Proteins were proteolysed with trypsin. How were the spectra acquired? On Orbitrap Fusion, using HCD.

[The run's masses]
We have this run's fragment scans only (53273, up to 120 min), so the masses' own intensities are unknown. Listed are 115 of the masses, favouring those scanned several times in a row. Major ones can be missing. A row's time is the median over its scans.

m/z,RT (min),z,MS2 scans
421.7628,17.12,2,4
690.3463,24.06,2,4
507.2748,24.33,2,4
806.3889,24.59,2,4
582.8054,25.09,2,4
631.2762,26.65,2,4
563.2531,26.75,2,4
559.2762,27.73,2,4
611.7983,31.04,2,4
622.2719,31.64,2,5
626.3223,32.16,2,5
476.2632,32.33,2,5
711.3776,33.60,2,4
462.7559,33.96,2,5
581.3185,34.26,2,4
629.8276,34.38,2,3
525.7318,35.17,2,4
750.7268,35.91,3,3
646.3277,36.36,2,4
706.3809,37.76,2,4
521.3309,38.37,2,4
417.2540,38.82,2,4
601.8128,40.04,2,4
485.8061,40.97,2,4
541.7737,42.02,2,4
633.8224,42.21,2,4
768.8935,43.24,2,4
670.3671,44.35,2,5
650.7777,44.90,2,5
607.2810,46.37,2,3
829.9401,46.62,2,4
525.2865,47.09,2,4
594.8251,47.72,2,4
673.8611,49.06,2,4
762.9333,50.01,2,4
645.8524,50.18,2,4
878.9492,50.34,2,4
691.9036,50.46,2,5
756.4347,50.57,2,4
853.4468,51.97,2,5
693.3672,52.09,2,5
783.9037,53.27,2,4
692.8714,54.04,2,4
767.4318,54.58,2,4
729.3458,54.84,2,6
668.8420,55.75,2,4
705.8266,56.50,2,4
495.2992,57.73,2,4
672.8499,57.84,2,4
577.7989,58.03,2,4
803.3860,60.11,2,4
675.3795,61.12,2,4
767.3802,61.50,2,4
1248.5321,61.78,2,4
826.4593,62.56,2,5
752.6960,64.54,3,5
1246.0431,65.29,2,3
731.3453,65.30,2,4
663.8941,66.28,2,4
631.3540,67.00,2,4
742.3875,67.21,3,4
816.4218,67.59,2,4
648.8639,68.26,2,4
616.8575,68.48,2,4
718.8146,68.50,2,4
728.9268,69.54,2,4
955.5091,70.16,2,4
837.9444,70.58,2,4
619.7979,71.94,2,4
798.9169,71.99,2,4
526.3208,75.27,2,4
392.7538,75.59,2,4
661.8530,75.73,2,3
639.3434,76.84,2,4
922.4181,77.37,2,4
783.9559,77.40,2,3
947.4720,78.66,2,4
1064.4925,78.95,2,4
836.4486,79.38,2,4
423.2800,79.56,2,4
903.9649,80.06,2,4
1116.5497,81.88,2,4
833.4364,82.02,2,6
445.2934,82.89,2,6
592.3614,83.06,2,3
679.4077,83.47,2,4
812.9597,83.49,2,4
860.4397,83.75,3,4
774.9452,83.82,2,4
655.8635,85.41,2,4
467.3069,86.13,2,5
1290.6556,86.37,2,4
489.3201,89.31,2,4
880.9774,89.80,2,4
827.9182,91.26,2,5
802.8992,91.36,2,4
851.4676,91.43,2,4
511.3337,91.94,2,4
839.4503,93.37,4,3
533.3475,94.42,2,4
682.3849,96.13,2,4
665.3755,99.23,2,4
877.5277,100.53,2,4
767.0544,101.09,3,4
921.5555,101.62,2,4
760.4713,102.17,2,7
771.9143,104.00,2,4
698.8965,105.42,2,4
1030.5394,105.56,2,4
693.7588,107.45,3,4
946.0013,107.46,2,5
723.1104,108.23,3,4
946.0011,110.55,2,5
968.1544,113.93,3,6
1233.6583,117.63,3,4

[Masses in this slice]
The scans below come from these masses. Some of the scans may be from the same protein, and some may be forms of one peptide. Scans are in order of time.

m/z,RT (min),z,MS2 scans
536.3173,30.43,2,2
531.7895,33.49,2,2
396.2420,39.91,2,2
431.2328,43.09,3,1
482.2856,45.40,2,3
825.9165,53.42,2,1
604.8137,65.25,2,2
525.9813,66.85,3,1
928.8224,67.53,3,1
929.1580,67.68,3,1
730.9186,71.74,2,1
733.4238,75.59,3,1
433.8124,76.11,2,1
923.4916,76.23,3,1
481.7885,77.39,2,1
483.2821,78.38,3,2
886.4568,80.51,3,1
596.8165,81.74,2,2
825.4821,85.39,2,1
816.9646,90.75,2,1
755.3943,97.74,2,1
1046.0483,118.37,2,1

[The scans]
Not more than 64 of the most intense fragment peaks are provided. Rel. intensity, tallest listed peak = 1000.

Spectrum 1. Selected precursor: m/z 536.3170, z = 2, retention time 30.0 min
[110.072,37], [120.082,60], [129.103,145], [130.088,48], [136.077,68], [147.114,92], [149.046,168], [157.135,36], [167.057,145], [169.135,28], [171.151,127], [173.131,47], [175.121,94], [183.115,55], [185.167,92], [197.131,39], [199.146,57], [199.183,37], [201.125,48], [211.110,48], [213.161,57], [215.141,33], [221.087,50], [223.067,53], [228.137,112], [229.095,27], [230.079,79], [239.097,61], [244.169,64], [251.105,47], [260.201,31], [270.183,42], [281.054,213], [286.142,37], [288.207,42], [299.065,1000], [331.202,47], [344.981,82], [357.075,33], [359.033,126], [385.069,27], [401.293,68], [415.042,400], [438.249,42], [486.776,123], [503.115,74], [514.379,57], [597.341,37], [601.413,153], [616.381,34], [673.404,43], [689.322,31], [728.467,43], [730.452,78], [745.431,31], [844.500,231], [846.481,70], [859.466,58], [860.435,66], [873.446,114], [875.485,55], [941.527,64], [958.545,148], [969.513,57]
Peaks accounted for: 175.121 = y1, 288.207 = y2, 401.293 = y3, 514.379 = y4, 601.413 = y5, 730.452 = y6, 844.500 = y7, 958.545 = y8, 228.137 = b2, 941.527 = y8-NH3, 211.110 = b2-NH3
ID: INNESLLLR
P(correct): 99%

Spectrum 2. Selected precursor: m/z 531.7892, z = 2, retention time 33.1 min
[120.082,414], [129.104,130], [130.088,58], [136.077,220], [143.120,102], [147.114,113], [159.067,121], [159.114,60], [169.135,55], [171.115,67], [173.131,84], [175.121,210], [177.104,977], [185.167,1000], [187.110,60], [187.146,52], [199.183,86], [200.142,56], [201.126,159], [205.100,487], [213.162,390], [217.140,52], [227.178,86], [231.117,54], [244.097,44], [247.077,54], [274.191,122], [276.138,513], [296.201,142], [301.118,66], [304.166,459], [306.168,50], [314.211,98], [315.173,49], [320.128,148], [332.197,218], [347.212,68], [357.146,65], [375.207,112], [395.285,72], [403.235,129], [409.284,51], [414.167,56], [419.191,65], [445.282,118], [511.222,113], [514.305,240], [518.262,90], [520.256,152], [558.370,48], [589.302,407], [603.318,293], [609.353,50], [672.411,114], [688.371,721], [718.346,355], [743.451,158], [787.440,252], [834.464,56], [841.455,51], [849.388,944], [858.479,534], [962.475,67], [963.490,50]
Peaks accounted for: 147.114 = y1, 332.197 = y3, 445.282 = y4, 558.370 = y5, 672.411 = y6, 743.451 = y7, 858.479 = y8, 205.100 = b2, 320.128 = b3, 129.104 = y1-H2O, 130.088 = y1-NH3, 315.173 = y3-NH3, 841.455 = y8-NH3, 177.104 = a2, 301.118 = internal-DAN, 120.082 = Imm-F
ID: GFDANLIGQK
P(correct): 99%
Likely interfering peptide: VIMDALDER/2 at m/z 531.28, with 175.121 = y1, 213.162 = b2, 304.166 = y2, 419.191 = y3, 603.318 = y5, 718.346 = y6, 849.388 = y7, 962.475 = y8

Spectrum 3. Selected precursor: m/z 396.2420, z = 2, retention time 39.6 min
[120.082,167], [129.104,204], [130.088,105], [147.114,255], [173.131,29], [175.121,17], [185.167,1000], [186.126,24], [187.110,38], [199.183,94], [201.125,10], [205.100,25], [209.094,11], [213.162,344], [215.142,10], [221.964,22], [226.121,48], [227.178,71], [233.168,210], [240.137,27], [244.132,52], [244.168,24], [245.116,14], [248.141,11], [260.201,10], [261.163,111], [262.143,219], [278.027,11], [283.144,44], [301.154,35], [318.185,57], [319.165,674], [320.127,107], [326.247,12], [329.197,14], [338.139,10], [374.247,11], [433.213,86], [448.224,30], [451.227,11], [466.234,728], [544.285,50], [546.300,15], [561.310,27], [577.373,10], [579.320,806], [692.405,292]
Peaks accounted for: 147.114 = y1, 262.143 = y2, 319.165 = y3, 466.234 = y4, 579.320 = y5, 692.405 = y6, 213.162 = b2, 326.247 = b3, 129.104 = y1-H2O, 130.088 = y1-NH3, 244.132 = y2-H2O, 245.116 = y2-NH3, 301.154 = y3-H2O, 448.224 = y4-H2O, 561.310 = y5-H2O, 185.167 = a2, 199.183 = internal-LL-CO, 205.100 = internal-FG, 227.178 = internal-LL, 233.168 = internal-LF-CO, 261.163 = internal-LF, 318.185 = internal-LFG, 320.127 = internal-FGD, 374.247 = internal-LLF, 433.213 = internal-LFGD, 120.082 = Imm-F
ID: VLLFGDK
P(correct): 99%

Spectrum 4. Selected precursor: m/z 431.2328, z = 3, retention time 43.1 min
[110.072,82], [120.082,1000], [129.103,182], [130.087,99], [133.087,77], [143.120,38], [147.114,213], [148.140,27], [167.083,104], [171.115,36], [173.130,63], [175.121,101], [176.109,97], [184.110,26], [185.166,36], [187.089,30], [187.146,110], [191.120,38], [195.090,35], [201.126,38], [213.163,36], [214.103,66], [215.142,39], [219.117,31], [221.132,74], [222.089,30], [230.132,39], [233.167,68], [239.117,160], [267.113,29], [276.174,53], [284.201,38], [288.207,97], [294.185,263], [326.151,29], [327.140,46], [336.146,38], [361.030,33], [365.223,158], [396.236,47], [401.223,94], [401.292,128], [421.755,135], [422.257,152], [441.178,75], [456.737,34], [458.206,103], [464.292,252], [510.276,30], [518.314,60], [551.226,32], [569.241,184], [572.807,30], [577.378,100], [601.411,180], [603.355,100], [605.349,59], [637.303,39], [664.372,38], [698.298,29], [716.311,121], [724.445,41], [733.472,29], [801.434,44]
Peaks accounted for: 147.114 = y1, 294.185 = y2, 664.372 = y5, 801.434 = y6, 401.223 = y6++, 572.807 = y9++, 129.103 = y1-H2O, 130.087 = y1-NH3, 276.174 = y2-H2O, 456.737 = y7-H2O++, 221.132 = a2, 110.072 = Imm-H, 120.082 = Imm-F
ID: FTLEHEQIFK
P(correct): 99%

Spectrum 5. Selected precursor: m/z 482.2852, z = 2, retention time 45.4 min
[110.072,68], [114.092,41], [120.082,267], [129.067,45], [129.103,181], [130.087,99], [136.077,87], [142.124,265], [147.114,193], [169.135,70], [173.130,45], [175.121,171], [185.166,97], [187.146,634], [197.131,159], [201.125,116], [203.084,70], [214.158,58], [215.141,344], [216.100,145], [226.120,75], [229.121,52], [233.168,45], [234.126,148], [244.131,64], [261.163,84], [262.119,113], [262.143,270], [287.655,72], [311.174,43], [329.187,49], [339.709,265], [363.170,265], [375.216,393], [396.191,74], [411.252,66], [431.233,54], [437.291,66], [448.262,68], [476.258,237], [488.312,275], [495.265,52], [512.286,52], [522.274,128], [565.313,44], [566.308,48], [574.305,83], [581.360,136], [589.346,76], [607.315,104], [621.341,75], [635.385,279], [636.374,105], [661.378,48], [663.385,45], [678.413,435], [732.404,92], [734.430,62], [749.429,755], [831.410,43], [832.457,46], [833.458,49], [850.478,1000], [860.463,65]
Peaks accounted for: 147.114 = y1, 262.143 = y2, 488.312 = y4, 635.385 = y5, 749.429 = y6, 375.216 = y6++, 850.478 = y7, 215.141 = b2, 329.187 = b3, 476.258 = b4, 589.346 = b5, 129.103 = y1-H2O, 130.087 = y1-NH3, 244.131 = y2-H2O, 732.404 = y6-NH3, 832.457 = y7-H2O, 833.458 = y7-NH3, 197.131 = b2-H2O, 311.174 = b3-H2O, 187.146 = a2, 448.262 = a4, 201.125 = internal-ID-CO, 216.100 = internal-TN, 229.121 = internal-ID, 233.168 = internal-FL-CO, 261.163 = internal-FL, 363.170 = internal-TNF, 120.082 = Imm-F
ID: ITNFLIDK
P(correct): 99%

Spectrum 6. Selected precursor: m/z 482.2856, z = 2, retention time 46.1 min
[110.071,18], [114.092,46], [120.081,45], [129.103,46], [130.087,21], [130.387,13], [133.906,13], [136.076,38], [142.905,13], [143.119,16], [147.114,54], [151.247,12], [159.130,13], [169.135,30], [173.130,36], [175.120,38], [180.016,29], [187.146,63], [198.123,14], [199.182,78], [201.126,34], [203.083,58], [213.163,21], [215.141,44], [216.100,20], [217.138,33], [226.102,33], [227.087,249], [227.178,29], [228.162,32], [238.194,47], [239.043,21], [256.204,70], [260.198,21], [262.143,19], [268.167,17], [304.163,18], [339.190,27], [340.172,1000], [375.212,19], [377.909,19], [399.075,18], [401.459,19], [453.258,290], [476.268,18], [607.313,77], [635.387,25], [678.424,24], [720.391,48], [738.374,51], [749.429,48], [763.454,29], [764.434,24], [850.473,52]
The same precursor as scan 5. Shared peaks include scan 5's b2, y1, y2, y5, y6, y6++ and y7.
Peaks accounted for: 147.114 = y1, 262.143 = y2, 635.387 = y5, 749.429 = y6, 375.212 = y6++, 850.473 = y7, 215.141 = b2, 129.103 = y1-H2O, 130.087 = y1-NH3, 187.146 = a2, 120.081 = Imm-F
ID: ITNFLIDK
P(correct): 90%

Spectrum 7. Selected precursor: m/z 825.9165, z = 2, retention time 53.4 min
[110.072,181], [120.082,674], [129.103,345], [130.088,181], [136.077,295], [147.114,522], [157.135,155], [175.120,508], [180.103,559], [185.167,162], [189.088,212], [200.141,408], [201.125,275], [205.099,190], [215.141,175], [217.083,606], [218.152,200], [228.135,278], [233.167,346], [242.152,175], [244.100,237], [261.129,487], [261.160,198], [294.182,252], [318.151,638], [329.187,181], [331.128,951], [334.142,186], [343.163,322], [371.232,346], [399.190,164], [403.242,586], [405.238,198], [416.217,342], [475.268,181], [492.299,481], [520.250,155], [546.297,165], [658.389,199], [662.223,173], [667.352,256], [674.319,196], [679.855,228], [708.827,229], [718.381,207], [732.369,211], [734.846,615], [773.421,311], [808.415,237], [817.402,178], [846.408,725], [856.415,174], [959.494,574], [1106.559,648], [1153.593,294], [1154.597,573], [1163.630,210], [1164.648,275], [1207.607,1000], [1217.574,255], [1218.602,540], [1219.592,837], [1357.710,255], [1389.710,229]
Peaks accounted for: 147.114 = y1, 218.152 = y2, 546.297 = y5, 846.408 = y8, 959.494 = y9, 1106.559 = y10, 1207.607 = y11, 217.083 = b2, 331.128 = b3, 129.103 = y1-H2O, 130.088 = y1-NH3, 200.141 = y2-H2O, 201.125 = y2-NH3, 674.319 = b6-H2O, 189.088 = a2, 817.402 = precursor-NH3++, 329.187 = internal-NIT, 120.082 = Imm-F
ID: SENITFLNADDNVAK
P(correct): 99%

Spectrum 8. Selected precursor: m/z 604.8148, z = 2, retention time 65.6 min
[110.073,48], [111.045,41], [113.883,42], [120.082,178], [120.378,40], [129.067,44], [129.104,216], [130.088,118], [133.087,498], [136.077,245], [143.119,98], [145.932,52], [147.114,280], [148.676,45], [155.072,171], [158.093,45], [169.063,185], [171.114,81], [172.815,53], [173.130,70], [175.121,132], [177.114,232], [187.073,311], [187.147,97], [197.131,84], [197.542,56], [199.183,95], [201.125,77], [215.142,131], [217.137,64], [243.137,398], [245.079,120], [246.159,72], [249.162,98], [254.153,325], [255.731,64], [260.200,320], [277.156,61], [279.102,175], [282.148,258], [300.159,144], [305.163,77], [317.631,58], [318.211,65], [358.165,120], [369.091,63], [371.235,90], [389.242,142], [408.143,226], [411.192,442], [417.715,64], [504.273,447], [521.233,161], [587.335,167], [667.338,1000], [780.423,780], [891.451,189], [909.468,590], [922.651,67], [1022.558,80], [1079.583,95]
Peaks accounted for: 147.114 = y1, 260.200 = y2, 389.242 = y3, 504.273 = y4, 667.338 = y5, 780.423 = y6, 909.468 = y7, 1022.558 = y8, 1079.583 = y9, 187.073 = b2, 300.159 = b3, 129.104 = y1-H2O, 130.088 = y1-NH3, 371.235 = y3-H2O, 891.451 = y7-H2O, 169.063 = b2-H2O, 282.148 = b3-H2O, 411.192 = b4-H2O, 143.119 = internal-GL-CO, 171.114 = internal-GL, 215.142 = internal-LE-CO, 243.137 = internal-LE, 245.079 = internal-DE, 249.162 = internal-LY-CO, 277.156 = internal-LY, 279.102 = internal-YD, 358.165 = internal-DEL, 408.143 = internal-YDE, 521.233 = internal-ELYD, 136.077 = Imm-Y
ID: EGLELYDELK
P(correct): 99%

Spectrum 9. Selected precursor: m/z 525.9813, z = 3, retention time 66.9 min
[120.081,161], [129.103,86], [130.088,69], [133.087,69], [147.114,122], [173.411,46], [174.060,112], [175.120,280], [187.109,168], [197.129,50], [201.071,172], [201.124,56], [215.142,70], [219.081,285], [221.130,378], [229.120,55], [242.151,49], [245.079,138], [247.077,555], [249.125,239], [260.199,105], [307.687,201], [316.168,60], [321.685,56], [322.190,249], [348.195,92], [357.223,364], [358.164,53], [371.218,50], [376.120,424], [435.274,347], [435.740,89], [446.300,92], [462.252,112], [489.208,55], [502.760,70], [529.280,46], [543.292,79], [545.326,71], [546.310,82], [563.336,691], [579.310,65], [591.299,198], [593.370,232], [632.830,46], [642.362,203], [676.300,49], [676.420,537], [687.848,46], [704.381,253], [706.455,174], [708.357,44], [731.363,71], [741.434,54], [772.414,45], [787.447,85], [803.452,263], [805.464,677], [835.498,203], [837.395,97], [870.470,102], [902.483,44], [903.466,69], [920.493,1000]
Peaks accounted for: 147.114 = y1, 260.199 = y2, 446.300 = y4, 593.370 = y5, 706.455 = y6, 835.498 = y7, 543.292 = b4, 642.362 = b5, 321.685 = b5++, 741.434 = b6, 371.218 = b6++, 870.470 = b7, 435.740 = b7++, 129.103 = y1-H2O, 130.088 = y1-NH3, 215.142 = y4-NH3++, 120.081 = Imm-F
ID: KREEVVEIFSVLK
P(correct): 99%
Likely interfering peptide: MDELQLFR/2 at m/z 526.27, with 175.120 = y1, 247.077 = b2, 322.190 = y2, 376.120 = b3, 435.274 = y3, 489.208 = b4, 563.336 = y4, 676.420 = y5, 805.464 = y6, 920.493 = y7

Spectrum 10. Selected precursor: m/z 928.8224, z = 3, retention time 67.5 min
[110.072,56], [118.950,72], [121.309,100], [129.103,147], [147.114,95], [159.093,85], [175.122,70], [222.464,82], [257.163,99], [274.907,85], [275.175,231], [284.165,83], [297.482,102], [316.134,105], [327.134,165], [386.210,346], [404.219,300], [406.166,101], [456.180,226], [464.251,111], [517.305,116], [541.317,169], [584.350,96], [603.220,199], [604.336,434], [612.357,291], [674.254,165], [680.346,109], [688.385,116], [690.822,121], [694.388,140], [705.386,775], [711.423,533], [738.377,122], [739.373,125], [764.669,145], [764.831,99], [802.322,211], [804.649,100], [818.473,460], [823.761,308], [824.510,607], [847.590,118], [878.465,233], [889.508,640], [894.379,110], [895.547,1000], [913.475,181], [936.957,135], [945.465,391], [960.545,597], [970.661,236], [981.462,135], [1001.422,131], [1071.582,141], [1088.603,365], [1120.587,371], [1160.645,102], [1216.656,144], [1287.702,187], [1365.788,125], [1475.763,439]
Peaks accounted for: 147.114 = y1, 275.175 = y2, 404.219 = y3, 517.305 = y4, 604.336 = y5, 705.386 = y6, 818.473 = y7, 889.508 = y8, 960.545 = y9, 1088.603 = y10, 1216.656 = y11, 1287.702 = y12, 945.465 = y17++, 541.317 = b5, 612.357 = b6, 711.423 = b7, 824.510 = b8, 895.547 = b9, 129.103 = y1-H2O, 257.163 = y2-H2O, 386.210 = y3-H2O, 1071.582 = y10-NH3, 936.957 = y17-NH3++, 694.388 = b7-NH3, 327.134 = internal-PND, 456.180 = internal-PNDE, 603.220 = internal-PNDEM(ox), 674.254 = internal-PNDEM(ox)A
ID: KNNLAAVLAPNDEM(ox)AQQAAITSIEQK
P(correct): 99%

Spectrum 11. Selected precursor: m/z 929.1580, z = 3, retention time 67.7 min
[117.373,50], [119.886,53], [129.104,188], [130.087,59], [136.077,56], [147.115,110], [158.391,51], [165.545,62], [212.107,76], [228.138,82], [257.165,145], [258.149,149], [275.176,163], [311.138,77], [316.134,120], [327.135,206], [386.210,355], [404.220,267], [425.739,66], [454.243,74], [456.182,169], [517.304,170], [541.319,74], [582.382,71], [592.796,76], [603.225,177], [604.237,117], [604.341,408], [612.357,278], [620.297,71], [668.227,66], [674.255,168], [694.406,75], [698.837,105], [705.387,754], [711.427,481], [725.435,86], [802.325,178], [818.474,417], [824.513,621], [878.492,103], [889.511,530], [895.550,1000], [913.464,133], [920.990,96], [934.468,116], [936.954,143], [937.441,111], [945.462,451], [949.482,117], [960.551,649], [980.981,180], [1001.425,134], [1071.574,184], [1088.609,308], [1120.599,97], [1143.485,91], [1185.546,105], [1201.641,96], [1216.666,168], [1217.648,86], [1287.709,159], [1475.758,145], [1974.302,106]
Peaks accounted for: 147.115 = y1, 275.176 = y2, 404.220 = y3, 517.304 = y4, 604.341 = y5, 705.387 = y6, 818.474 = y7, 889.511 = y8, 960.551 = y9, 1088.609 = y10, 1216.666 = y11, 1287.709 = y12, 945.462 = y17++, 980.981 = y18++, 541.319 = b5, 612.357 = b6, 711.427 = b7, 824.513 = b8, 895.550 = b9, 129.104 = y1-H2O, 130.087 = y1-NH3, 257.165 = y2-H2O, 258.149 = y2-NH3, 386.210 = y3-H2O, 913.464 = y17-CH4SO++, 936.954 = y17-NH3++, 694.406 = b7-NH3, 212.107 = internal-PN, 228.138 = internal-NL, 327.135 = internal-PND, 456.182 = internal-PNDE, 674.255 = internal-PNDEM(ox)A
ID: KNNLAAVLAPNDEM(ox)AQQAAITSIEQK at M+1
P(correct): 99%

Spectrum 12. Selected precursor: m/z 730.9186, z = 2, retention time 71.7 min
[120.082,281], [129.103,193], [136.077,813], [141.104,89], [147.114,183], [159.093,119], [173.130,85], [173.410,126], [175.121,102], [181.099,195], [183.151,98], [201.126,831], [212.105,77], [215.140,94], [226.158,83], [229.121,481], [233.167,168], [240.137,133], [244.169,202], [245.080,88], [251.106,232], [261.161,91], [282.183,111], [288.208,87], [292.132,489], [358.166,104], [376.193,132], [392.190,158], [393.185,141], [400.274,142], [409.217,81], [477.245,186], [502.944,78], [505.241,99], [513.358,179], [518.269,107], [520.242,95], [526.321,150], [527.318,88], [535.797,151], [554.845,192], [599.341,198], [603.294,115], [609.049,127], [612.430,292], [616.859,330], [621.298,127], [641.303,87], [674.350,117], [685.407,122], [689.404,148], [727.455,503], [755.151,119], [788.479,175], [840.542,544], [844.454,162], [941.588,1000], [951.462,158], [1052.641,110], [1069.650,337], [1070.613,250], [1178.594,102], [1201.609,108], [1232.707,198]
Peaks accounted for: 147.114 = y1, 244.169 = y2, 400.274 = y3, 513.358 = y4, 612.430 = y5, 727.455 = y6, 840.542 = y7, 941.588 = y8, 1069.650 = y9, 1232.707 = y10, 616.859 = y10++, 229.121 = b2, 392.190 = b3, 520.242 = b4, 621.298 = b5, 129.103 = y1-H2O, 226.158 = y2-H2O, 526.321 = y9-H2O++, 201.126 = a2, 215.140 = internal-TI, 292.132 = internal-YQ, 136.077 = Imm-Y
ID: DIYQTIDVLRPK
P(correct): 99%

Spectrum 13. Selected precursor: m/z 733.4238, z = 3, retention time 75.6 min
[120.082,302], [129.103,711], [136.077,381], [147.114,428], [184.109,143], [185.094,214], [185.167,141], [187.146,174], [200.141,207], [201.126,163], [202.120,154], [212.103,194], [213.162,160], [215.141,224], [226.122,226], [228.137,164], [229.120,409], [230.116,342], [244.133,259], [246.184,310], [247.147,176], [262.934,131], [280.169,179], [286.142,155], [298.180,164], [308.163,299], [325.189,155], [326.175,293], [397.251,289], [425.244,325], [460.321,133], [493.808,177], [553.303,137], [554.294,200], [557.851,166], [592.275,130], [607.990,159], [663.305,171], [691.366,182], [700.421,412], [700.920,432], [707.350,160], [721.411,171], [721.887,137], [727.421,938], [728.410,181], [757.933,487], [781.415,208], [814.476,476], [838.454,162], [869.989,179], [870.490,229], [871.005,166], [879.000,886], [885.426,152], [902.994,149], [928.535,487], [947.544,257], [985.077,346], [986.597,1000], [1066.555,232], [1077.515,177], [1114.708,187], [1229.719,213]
Peaks accounted for: 147.114 = y1, 246.184 = y2, 460.321 = y4, 986.597 = y9, 493.808 = y9++, 1114.708 = y10, 557.851 = y10++, 1229.719 = y11, 700.421 = y13++, 757.933 = y14++, 814.476 = y15++, 879.000 = y16++, 928.535 = y17++, 985.077 = y18++, 230.116 = b2, 129.103 = y1-H2O, 869.989 = y16-H2O++, 870.490 = y16-NH3++, 212.103 = b2-H2O, 325.189 = b3-H2O, 326.175 = b3-NH3, 425.244 = b4-NH3, 553.303 = b5-H2O, 554.294 = b5-NH3, 781.415 = b7-H2O, 1066.555 = b10-H2O, 202.120 = a2, 727.421 = precursor-H2O+++, 185.167 = internal-LV-CO, 187.146 = internal-TL-CO, 201.126 = internal-VE-CO, 213.162 = internal-LV, 215.141 = internal-TL, 229.120 = internal-VE, 244.133 = internal-DK, 286.142 = internal-LDG, 700.920 = y13++ isotope
ID: QTLVELDGIDKPTNTLTLVK
P(correct): 99%

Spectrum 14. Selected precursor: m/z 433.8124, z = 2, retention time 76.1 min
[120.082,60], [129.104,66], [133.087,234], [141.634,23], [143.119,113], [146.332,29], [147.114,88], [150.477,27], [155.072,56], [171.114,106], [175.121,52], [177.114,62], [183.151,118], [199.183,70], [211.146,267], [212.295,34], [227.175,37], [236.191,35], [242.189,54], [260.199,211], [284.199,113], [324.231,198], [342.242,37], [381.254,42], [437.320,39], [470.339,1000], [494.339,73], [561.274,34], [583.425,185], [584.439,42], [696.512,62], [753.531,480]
Peaks accounted for: 147.114 = y1, 260.199 = y2, 470.339 = y4, 583.425 = y5, 696.512 = y6, 753.531 = y7, 171.114 = b2, 284.199 = b3, 494.339 = b5, 129.104 = y1-H2O, 242.189 = y2-H2O, 143.119 = a2, 183.151 = internal-IP-CO, 211.146 = internal-IP, 324.231 = internal-IIP, 381.254 = internal-GIIP, 437.320 = internal-IIPL
ID: IGIIPLLK
P(correct): 99%

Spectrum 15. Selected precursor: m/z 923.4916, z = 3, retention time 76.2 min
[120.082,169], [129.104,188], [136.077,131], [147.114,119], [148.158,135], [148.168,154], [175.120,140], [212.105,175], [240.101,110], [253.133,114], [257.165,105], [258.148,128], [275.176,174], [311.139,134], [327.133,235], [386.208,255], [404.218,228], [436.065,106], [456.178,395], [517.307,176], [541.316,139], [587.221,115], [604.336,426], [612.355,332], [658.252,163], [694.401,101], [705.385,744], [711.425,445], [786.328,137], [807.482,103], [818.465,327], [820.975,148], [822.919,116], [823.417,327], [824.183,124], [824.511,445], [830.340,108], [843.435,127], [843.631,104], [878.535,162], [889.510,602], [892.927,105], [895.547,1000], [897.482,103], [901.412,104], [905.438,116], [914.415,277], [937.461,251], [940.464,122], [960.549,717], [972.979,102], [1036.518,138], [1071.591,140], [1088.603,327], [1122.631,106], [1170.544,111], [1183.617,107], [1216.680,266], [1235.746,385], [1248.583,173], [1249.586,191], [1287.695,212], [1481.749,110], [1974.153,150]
Against scan 10, this peptide measures about 15.99 Da lighter. Recurring here: that scan's y5, y6, y7, y8, y9, y10, y11 and y12. Moved by the same mass, divided by the ion's charge: scan 10's y17++ to 937.461.
Peaks accounted for: 147.114 = y1, 275.176 = y2, 404.218 = y3, 517.307 = y4, 604.336 = y5, 705.385 = y6, 818.465 = y7, 889.510 = y8, 960.549 = y9, 1088.603 = y10, 1216.680 = y11, 1287.695 = y12, 937.461 = y17++, 972.979 = y18++, 541.316 = b5, 612.355 = b6, 711.425 = b7, 824.511 = b8, 895.547 = b9, 1481.749 = b14, 940.464 = b18++, 129.104 = y1-H2O, 257.165 = y2-H2O, 258.148 = y2-NH3, 386.208 = y3-H2O, 1071.591 = y10-NH3, 822.919 = y15-H2O++, 694.401 = b7-NH3, 807.482 = b8-NH3, 878.535 = b9-NH3, 212.105 = internal-PN, 327.133 = internal-PND, 456.178 = internal-PNDE, 587.221 = internal-PNDEM, 658.252 = internal-PNDEMA
ID: KNNLAAVLAPNDEMAQQAAITSIEQK
P(correct): 99%

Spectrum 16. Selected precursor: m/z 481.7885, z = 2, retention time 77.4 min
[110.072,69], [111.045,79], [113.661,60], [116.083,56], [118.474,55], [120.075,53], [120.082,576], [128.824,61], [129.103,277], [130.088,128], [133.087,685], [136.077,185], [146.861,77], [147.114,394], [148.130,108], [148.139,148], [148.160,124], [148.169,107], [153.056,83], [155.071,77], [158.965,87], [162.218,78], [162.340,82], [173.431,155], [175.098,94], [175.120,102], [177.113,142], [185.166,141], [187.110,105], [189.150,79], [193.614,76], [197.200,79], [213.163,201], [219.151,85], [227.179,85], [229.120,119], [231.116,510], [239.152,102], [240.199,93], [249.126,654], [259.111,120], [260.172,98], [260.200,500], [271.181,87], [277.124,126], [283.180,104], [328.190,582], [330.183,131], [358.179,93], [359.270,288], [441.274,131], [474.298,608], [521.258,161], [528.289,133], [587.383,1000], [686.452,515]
Peaks accounted for: 147.114 = y1, 260.200 = y2, 359.270 = y3, 474.298 = y4, 587.383 = y5, 686.452 = y6, 277.124 = b2, 129.103 = y1-H2O, 130.088 = y1-NH3, 259.111 = b2-H2O, 358.179 = b3-H2O, 249.126 = a2, 185.166 = internal-VL-CO, 213.163 = internal-VL, 229.120 = internal-LD, 328.190 = internal-VLD, 441.274 = internal-LDVL, 120.082 = Imm-F
ID: EFVLDVLK
P(correct): 99%

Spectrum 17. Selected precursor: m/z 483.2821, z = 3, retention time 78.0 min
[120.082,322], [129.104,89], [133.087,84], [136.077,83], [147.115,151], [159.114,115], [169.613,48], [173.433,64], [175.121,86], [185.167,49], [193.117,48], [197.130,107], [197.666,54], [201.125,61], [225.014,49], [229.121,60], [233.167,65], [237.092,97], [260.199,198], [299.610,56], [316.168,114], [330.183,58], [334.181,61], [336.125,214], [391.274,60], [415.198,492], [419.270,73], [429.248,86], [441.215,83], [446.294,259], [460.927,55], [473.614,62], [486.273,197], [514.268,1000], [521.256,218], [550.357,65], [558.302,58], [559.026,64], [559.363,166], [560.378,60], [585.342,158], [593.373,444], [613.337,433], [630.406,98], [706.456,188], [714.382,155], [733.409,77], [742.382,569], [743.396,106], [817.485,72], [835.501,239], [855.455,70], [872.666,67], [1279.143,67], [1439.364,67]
Compared with scan 9, the neutral mass is about 128.10 Da lighter. The peaks in common include that scan's y1, y2, y5, y6 and y7. Moved by the same mass: that scan's b4 to 415.198 (b3 here), b5 to 514.268 (b4 here), b6 to 613.337 (b5 here), b7 to 742.382 (b6 here).
Peaks accounted for: 147.115 = y1, 260.199 = y2, 593.373 = y5, 706.456 = y6, 835.501 = y7, 415.198 = b3, 514.268 = b4, 613.337 = b5, 742.382 = b6, 129.104 = y1-H2O, 817.485 = y7-H2O, 486.273 = a4, 585.342 = a5, 714.382 = a6, 201.125 = internal-EV-CO, 229.121 = internal-EV, 316.168 = internal-FSV-H2O, 334.181 = internal-FSV, 120.082 = Imm-F
ID: REEVVEIFSVLK
P(correct): 99%

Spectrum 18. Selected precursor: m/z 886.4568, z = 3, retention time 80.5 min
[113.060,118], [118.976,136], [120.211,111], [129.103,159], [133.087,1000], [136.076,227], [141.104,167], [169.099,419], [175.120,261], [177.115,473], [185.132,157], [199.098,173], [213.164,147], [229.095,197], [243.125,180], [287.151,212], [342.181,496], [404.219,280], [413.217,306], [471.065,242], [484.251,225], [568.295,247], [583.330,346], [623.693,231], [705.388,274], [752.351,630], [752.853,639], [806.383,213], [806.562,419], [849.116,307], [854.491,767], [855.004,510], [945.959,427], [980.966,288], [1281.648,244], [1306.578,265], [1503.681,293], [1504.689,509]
Peaks accounted for: 404.219 = y3, 705.388 = y6, 980.966 = y18++, 229.095 = b2, 342.181 = b3, 413.217 = b4, 484.251 = b5, 583.330 = b6, 129.103 = y1-H2O
ID: NNLAAVLAPNDEM(ox)AQQAAITSIEQK at M+1
P(correct): 60%
Also possible: NNLAAVLAPN(deam)DEM(ox)AQQAAITSIEQK (20%); NNLAAVLAPNDEM(ox)AQQ(deam)AAITSIEQK (5%); NNLAAVLAPNDEM(ox)AQ(deam)QAAITSIEQK (5%)
The 1 Da shift has two readings: isotope or deamidation.

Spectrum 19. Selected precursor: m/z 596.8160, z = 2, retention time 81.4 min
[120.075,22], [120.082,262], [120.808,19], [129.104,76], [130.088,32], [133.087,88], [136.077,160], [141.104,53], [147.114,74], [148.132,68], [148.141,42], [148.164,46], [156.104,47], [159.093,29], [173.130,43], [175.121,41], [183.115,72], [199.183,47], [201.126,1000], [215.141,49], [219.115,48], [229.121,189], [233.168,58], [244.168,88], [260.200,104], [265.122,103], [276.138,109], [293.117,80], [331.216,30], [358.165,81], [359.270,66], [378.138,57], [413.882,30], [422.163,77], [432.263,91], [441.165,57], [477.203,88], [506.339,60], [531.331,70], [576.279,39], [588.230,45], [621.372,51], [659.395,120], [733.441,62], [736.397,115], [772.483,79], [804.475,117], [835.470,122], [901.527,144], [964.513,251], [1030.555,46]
Peaks accounted for: 147.114 = y1, 260.200 = y2, 359.270 = y3, 506.339 = y4, 621.372 = y5, 736.397 = y6, 835.470 = y7, 964.513 = y8, 229.121 = b2, 358.165 = b3, 129.104 = y1-H2O, 130.088 = y1-NH3, 201.126 = a2, 477.203 = internal-VDDF, 120.082 = Imm-F
ID: DIEVDDFVIK
P(correct): 99%
Likely interfering peptide: YEELQVTVGR/2 at m/z 597.32, with 175.121 = y1, 293.117 = b2, 331.216 = y3, 422.163 = b3, 432.263 = y4, 531.331 = y5, 659.395 = y6, 772.483 = y7, 901.527 = y8

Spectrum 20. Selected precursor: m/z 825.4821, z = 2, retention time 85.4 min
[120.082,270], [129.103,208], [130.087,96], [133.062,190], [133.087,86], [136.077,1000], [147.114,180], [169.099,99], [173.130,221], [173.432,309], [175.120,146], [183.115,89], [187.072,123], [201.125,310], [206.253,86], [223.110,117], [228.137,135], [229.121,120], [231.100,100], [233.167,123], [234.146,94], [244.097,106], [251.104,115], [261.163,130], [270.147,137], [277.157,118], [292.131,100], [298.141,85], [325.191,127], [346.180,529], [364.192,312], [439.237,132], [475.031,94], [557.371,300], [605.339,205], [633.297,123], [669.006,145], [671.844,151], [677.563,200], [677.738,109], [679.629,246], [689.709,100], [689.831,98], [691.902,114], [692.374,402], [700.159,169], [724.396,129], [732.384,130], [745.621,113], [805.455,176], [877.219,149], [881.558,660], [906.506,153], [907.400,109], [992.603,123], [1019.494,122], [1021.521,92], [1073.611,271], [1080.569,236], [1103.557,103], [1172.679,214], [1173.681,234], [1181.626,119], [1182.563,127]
Peaks accounted for: 147.114 = y1, 557.371 = y5, 881.558 = y8, 1172.679 = y10, 201.125 = b2, 364.192 = b3, 129.103 = y1-H2O, 130.087 = y1-NH3, 183.115 = b2-H2O, 346.180 = b3-H2O, 173.130 = a2, 325.191 = internal-PLN, 136.077 = Imm-Y, 1173.681 = y10 isotope
ID: ISYLYQPLNPSILK at M+1
P(correct): 90%

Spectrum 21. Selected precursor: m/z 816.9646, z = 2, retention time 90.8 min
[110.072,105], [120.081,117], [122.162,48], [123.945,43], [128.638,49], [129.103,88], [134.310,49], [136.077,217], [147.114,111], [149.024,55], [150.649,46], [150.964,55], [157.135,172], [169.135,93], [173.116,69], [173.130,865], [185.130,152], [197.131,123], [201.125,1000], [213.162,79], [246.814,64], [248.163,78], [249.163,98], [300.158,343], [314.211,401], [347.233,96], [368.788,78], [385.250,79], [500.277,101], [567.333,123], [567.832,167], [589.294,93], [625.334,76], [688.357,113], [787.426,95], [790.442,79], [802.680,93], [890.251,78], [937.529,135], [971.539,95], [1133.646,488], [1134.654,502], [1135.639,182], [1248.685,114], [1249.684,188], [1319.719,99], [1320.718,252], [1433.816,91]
Peaks accounted for: 147.114 = y1, 248.163 = y2, 347.233 = y3, 937.529 = y8, 1133.646 = y10, 567.333 = y10++, 1248.685 = y11, 1319.719 = y12, 201.125 = b2, 314.211 = b3, 385.250 = b4, 500.277 = b5, 129.103 = y1-H2O, 173.130 = a2, 157.135 = internal-LA-CO, 169.135 = internal-PV-CO, 185.130 = internal-LA, 197.131 = internal-PV, 213.162 = internal-VL, 300.158 = internal-LAD, 688.357 = internal-PVFNMV, 120.081 = Imm-F, 567.832 = y10++ isotope, 1134.654 = y10 isotope
ID: TVLADPVFNMVVVTK
P(correct): 99%

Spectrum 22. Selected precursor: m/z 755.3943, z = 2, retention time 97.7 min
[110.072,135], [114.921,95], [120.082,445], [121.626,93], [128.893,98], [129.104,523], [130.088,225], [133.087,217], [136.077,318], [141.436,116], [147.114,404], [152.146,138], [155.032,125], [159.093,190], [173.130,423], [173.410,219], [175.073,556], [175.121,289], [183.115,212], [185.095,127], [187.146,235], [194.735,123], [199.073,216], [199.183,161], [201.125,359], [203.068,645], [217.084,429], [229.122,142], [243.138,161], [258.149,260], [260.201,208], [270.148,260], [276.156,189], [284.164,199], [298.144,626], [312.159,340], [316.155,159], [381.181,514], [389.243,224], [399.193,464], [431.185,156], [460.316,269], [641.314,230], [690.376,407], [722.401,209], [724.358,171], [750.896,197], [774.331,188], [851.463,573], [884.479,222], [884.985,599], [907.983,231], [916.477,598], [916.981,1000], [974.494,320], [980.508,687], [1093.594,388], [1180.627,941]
Peaks accounted for: 147.114 = y1, 260.201 = y2, 460.316 = y4, 851.463 = y7, 980.508 = y8, 1093.594 = y9, 1180.627 = y10, 217.084 = b2, 129.104 = y1-H2O, 130.088 = y1-NH3, 199.073 = b2-H2O, 312.159 = b3-H2O, 399.193 = b4-H2O, 641.314 = b6-H2O, 120.082 = Imm-F
ID: ESISLEEFDSLIK
P(correct): 99%
Likely interfering peptide: DSLDPSFTHAM(ox)QLLTAEIEK/3 at m/z 754.71, with 203.068 = b2, 316.155 = b3, 389.243 = y3, 431.185 = b4, 690.376 = y6

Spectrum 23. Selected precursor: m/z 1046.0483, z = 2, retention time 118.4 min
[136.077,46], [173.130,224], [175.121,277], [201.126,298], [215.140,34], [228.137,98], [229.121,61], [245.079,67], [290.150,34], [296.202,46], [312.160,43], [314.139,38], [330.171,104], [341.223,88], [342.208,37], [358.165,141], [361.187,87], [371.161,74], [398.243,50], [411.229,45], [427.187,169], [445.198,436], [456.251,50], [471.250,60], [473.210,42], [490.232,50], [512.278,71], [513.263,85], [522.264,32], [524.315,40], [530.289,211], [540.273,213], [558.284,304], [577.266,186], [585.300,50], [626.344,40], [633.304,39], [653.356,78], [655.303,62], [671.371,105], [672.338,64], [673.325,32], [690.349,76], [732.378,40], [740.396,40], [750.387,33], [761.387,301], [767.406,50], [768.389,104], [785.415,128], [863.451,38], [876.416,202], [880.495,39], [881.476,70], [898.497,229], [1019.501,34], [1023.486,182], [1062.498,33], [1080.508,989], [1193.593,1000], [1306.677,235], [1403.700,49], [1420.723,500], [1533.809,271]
Peaks accounted for: 175.121 = y1, 290.150 = y2, 361.187 = y3, 490.232 = y4, 577.266 = y5, 690.349 = y6, 761.387 = y7, 876.416 = y8, 1023.486 = y9, 1080.508 = y10, 1193.593 = y11, 1306.677 = y12, 1420.723 = y13, 1533.809 = y14, 767.406 = y14++, 201.126 = b2, 330.171 = b3, 445.198 = b4, 558.284 = b5, 671.371 = b6, 785.415 = b7, 898.497 = b8, 672.338 = y6-H2O, 673.325 = y6-NH3, 1062.498 = y10-H2O, 1403.700 = y13-NH3, 312.160 = b3-H2O, 427.187 = b4-H2O, 540.273 = b5-H2O, 653.356 = b6-H2O, 768.389 = b7-NH3, 880.495 = b8-H2O, 881.476 = b8-NH3, 173.130 = a2, 530.289 = a5, 228.137 = internal-IN, 229.121 = internal-DI, 245.079 = internal-ED, 341.223 = internal-IIN, 342.208 = internal-DII, 358.165 = internal-LED, 398.243 = internal-NILG, 456.251 = internal-DIIN, 471.250 = internal-LEDI
ID: SLEDIINILGFDALSEADR
P(correct): 99%

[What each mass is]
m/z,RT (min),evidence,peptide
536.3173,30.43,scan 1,INNESLLLR
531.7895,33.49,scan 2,GFDANLIGQK
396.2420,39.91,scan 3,VLLFGDK
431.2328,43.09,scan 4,FTLEHEQIFK
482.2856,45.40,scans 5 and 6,ITNFLIDK
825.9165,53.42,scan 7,SENITFLNADDNVAK
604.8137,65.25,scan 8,EGLELYDELK
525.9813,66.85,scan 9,KREEVVEIFSVLK
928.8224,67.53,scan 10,KNNLAAVLAPNDEM(ox)AQQAAITSIEQK
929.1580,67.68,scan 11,KNNLAAVLAPNDEM(ox)AQQAAITSIEQK at M+1
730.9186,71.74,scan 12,DIYQTIDVLRPK
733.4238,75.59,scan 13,QTLVELDGIDKPTNTLTLVK
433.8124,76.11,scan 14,IGIIPLLK
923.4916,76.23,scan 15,KNNLAAVLAPNDEMAQQAAITSIEQK
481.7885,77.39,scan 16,EFVLDVLK
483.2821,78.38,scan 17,REEVVEIFSVLK
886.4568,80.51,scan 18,NNLAAVLAPNDEM(ox)AQQAAITSIEQK at M+1 (uncertain)
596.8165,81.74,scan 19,DIEVDDFVIK
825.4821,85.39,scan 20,ISYLYQPLNPSILK at M+1
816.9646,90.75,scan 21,TVLADPVFNMVVVTK
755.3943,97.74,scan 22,ESISLEEFDSLIK
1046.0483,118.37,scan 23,SLEDIINILGFDALSEADR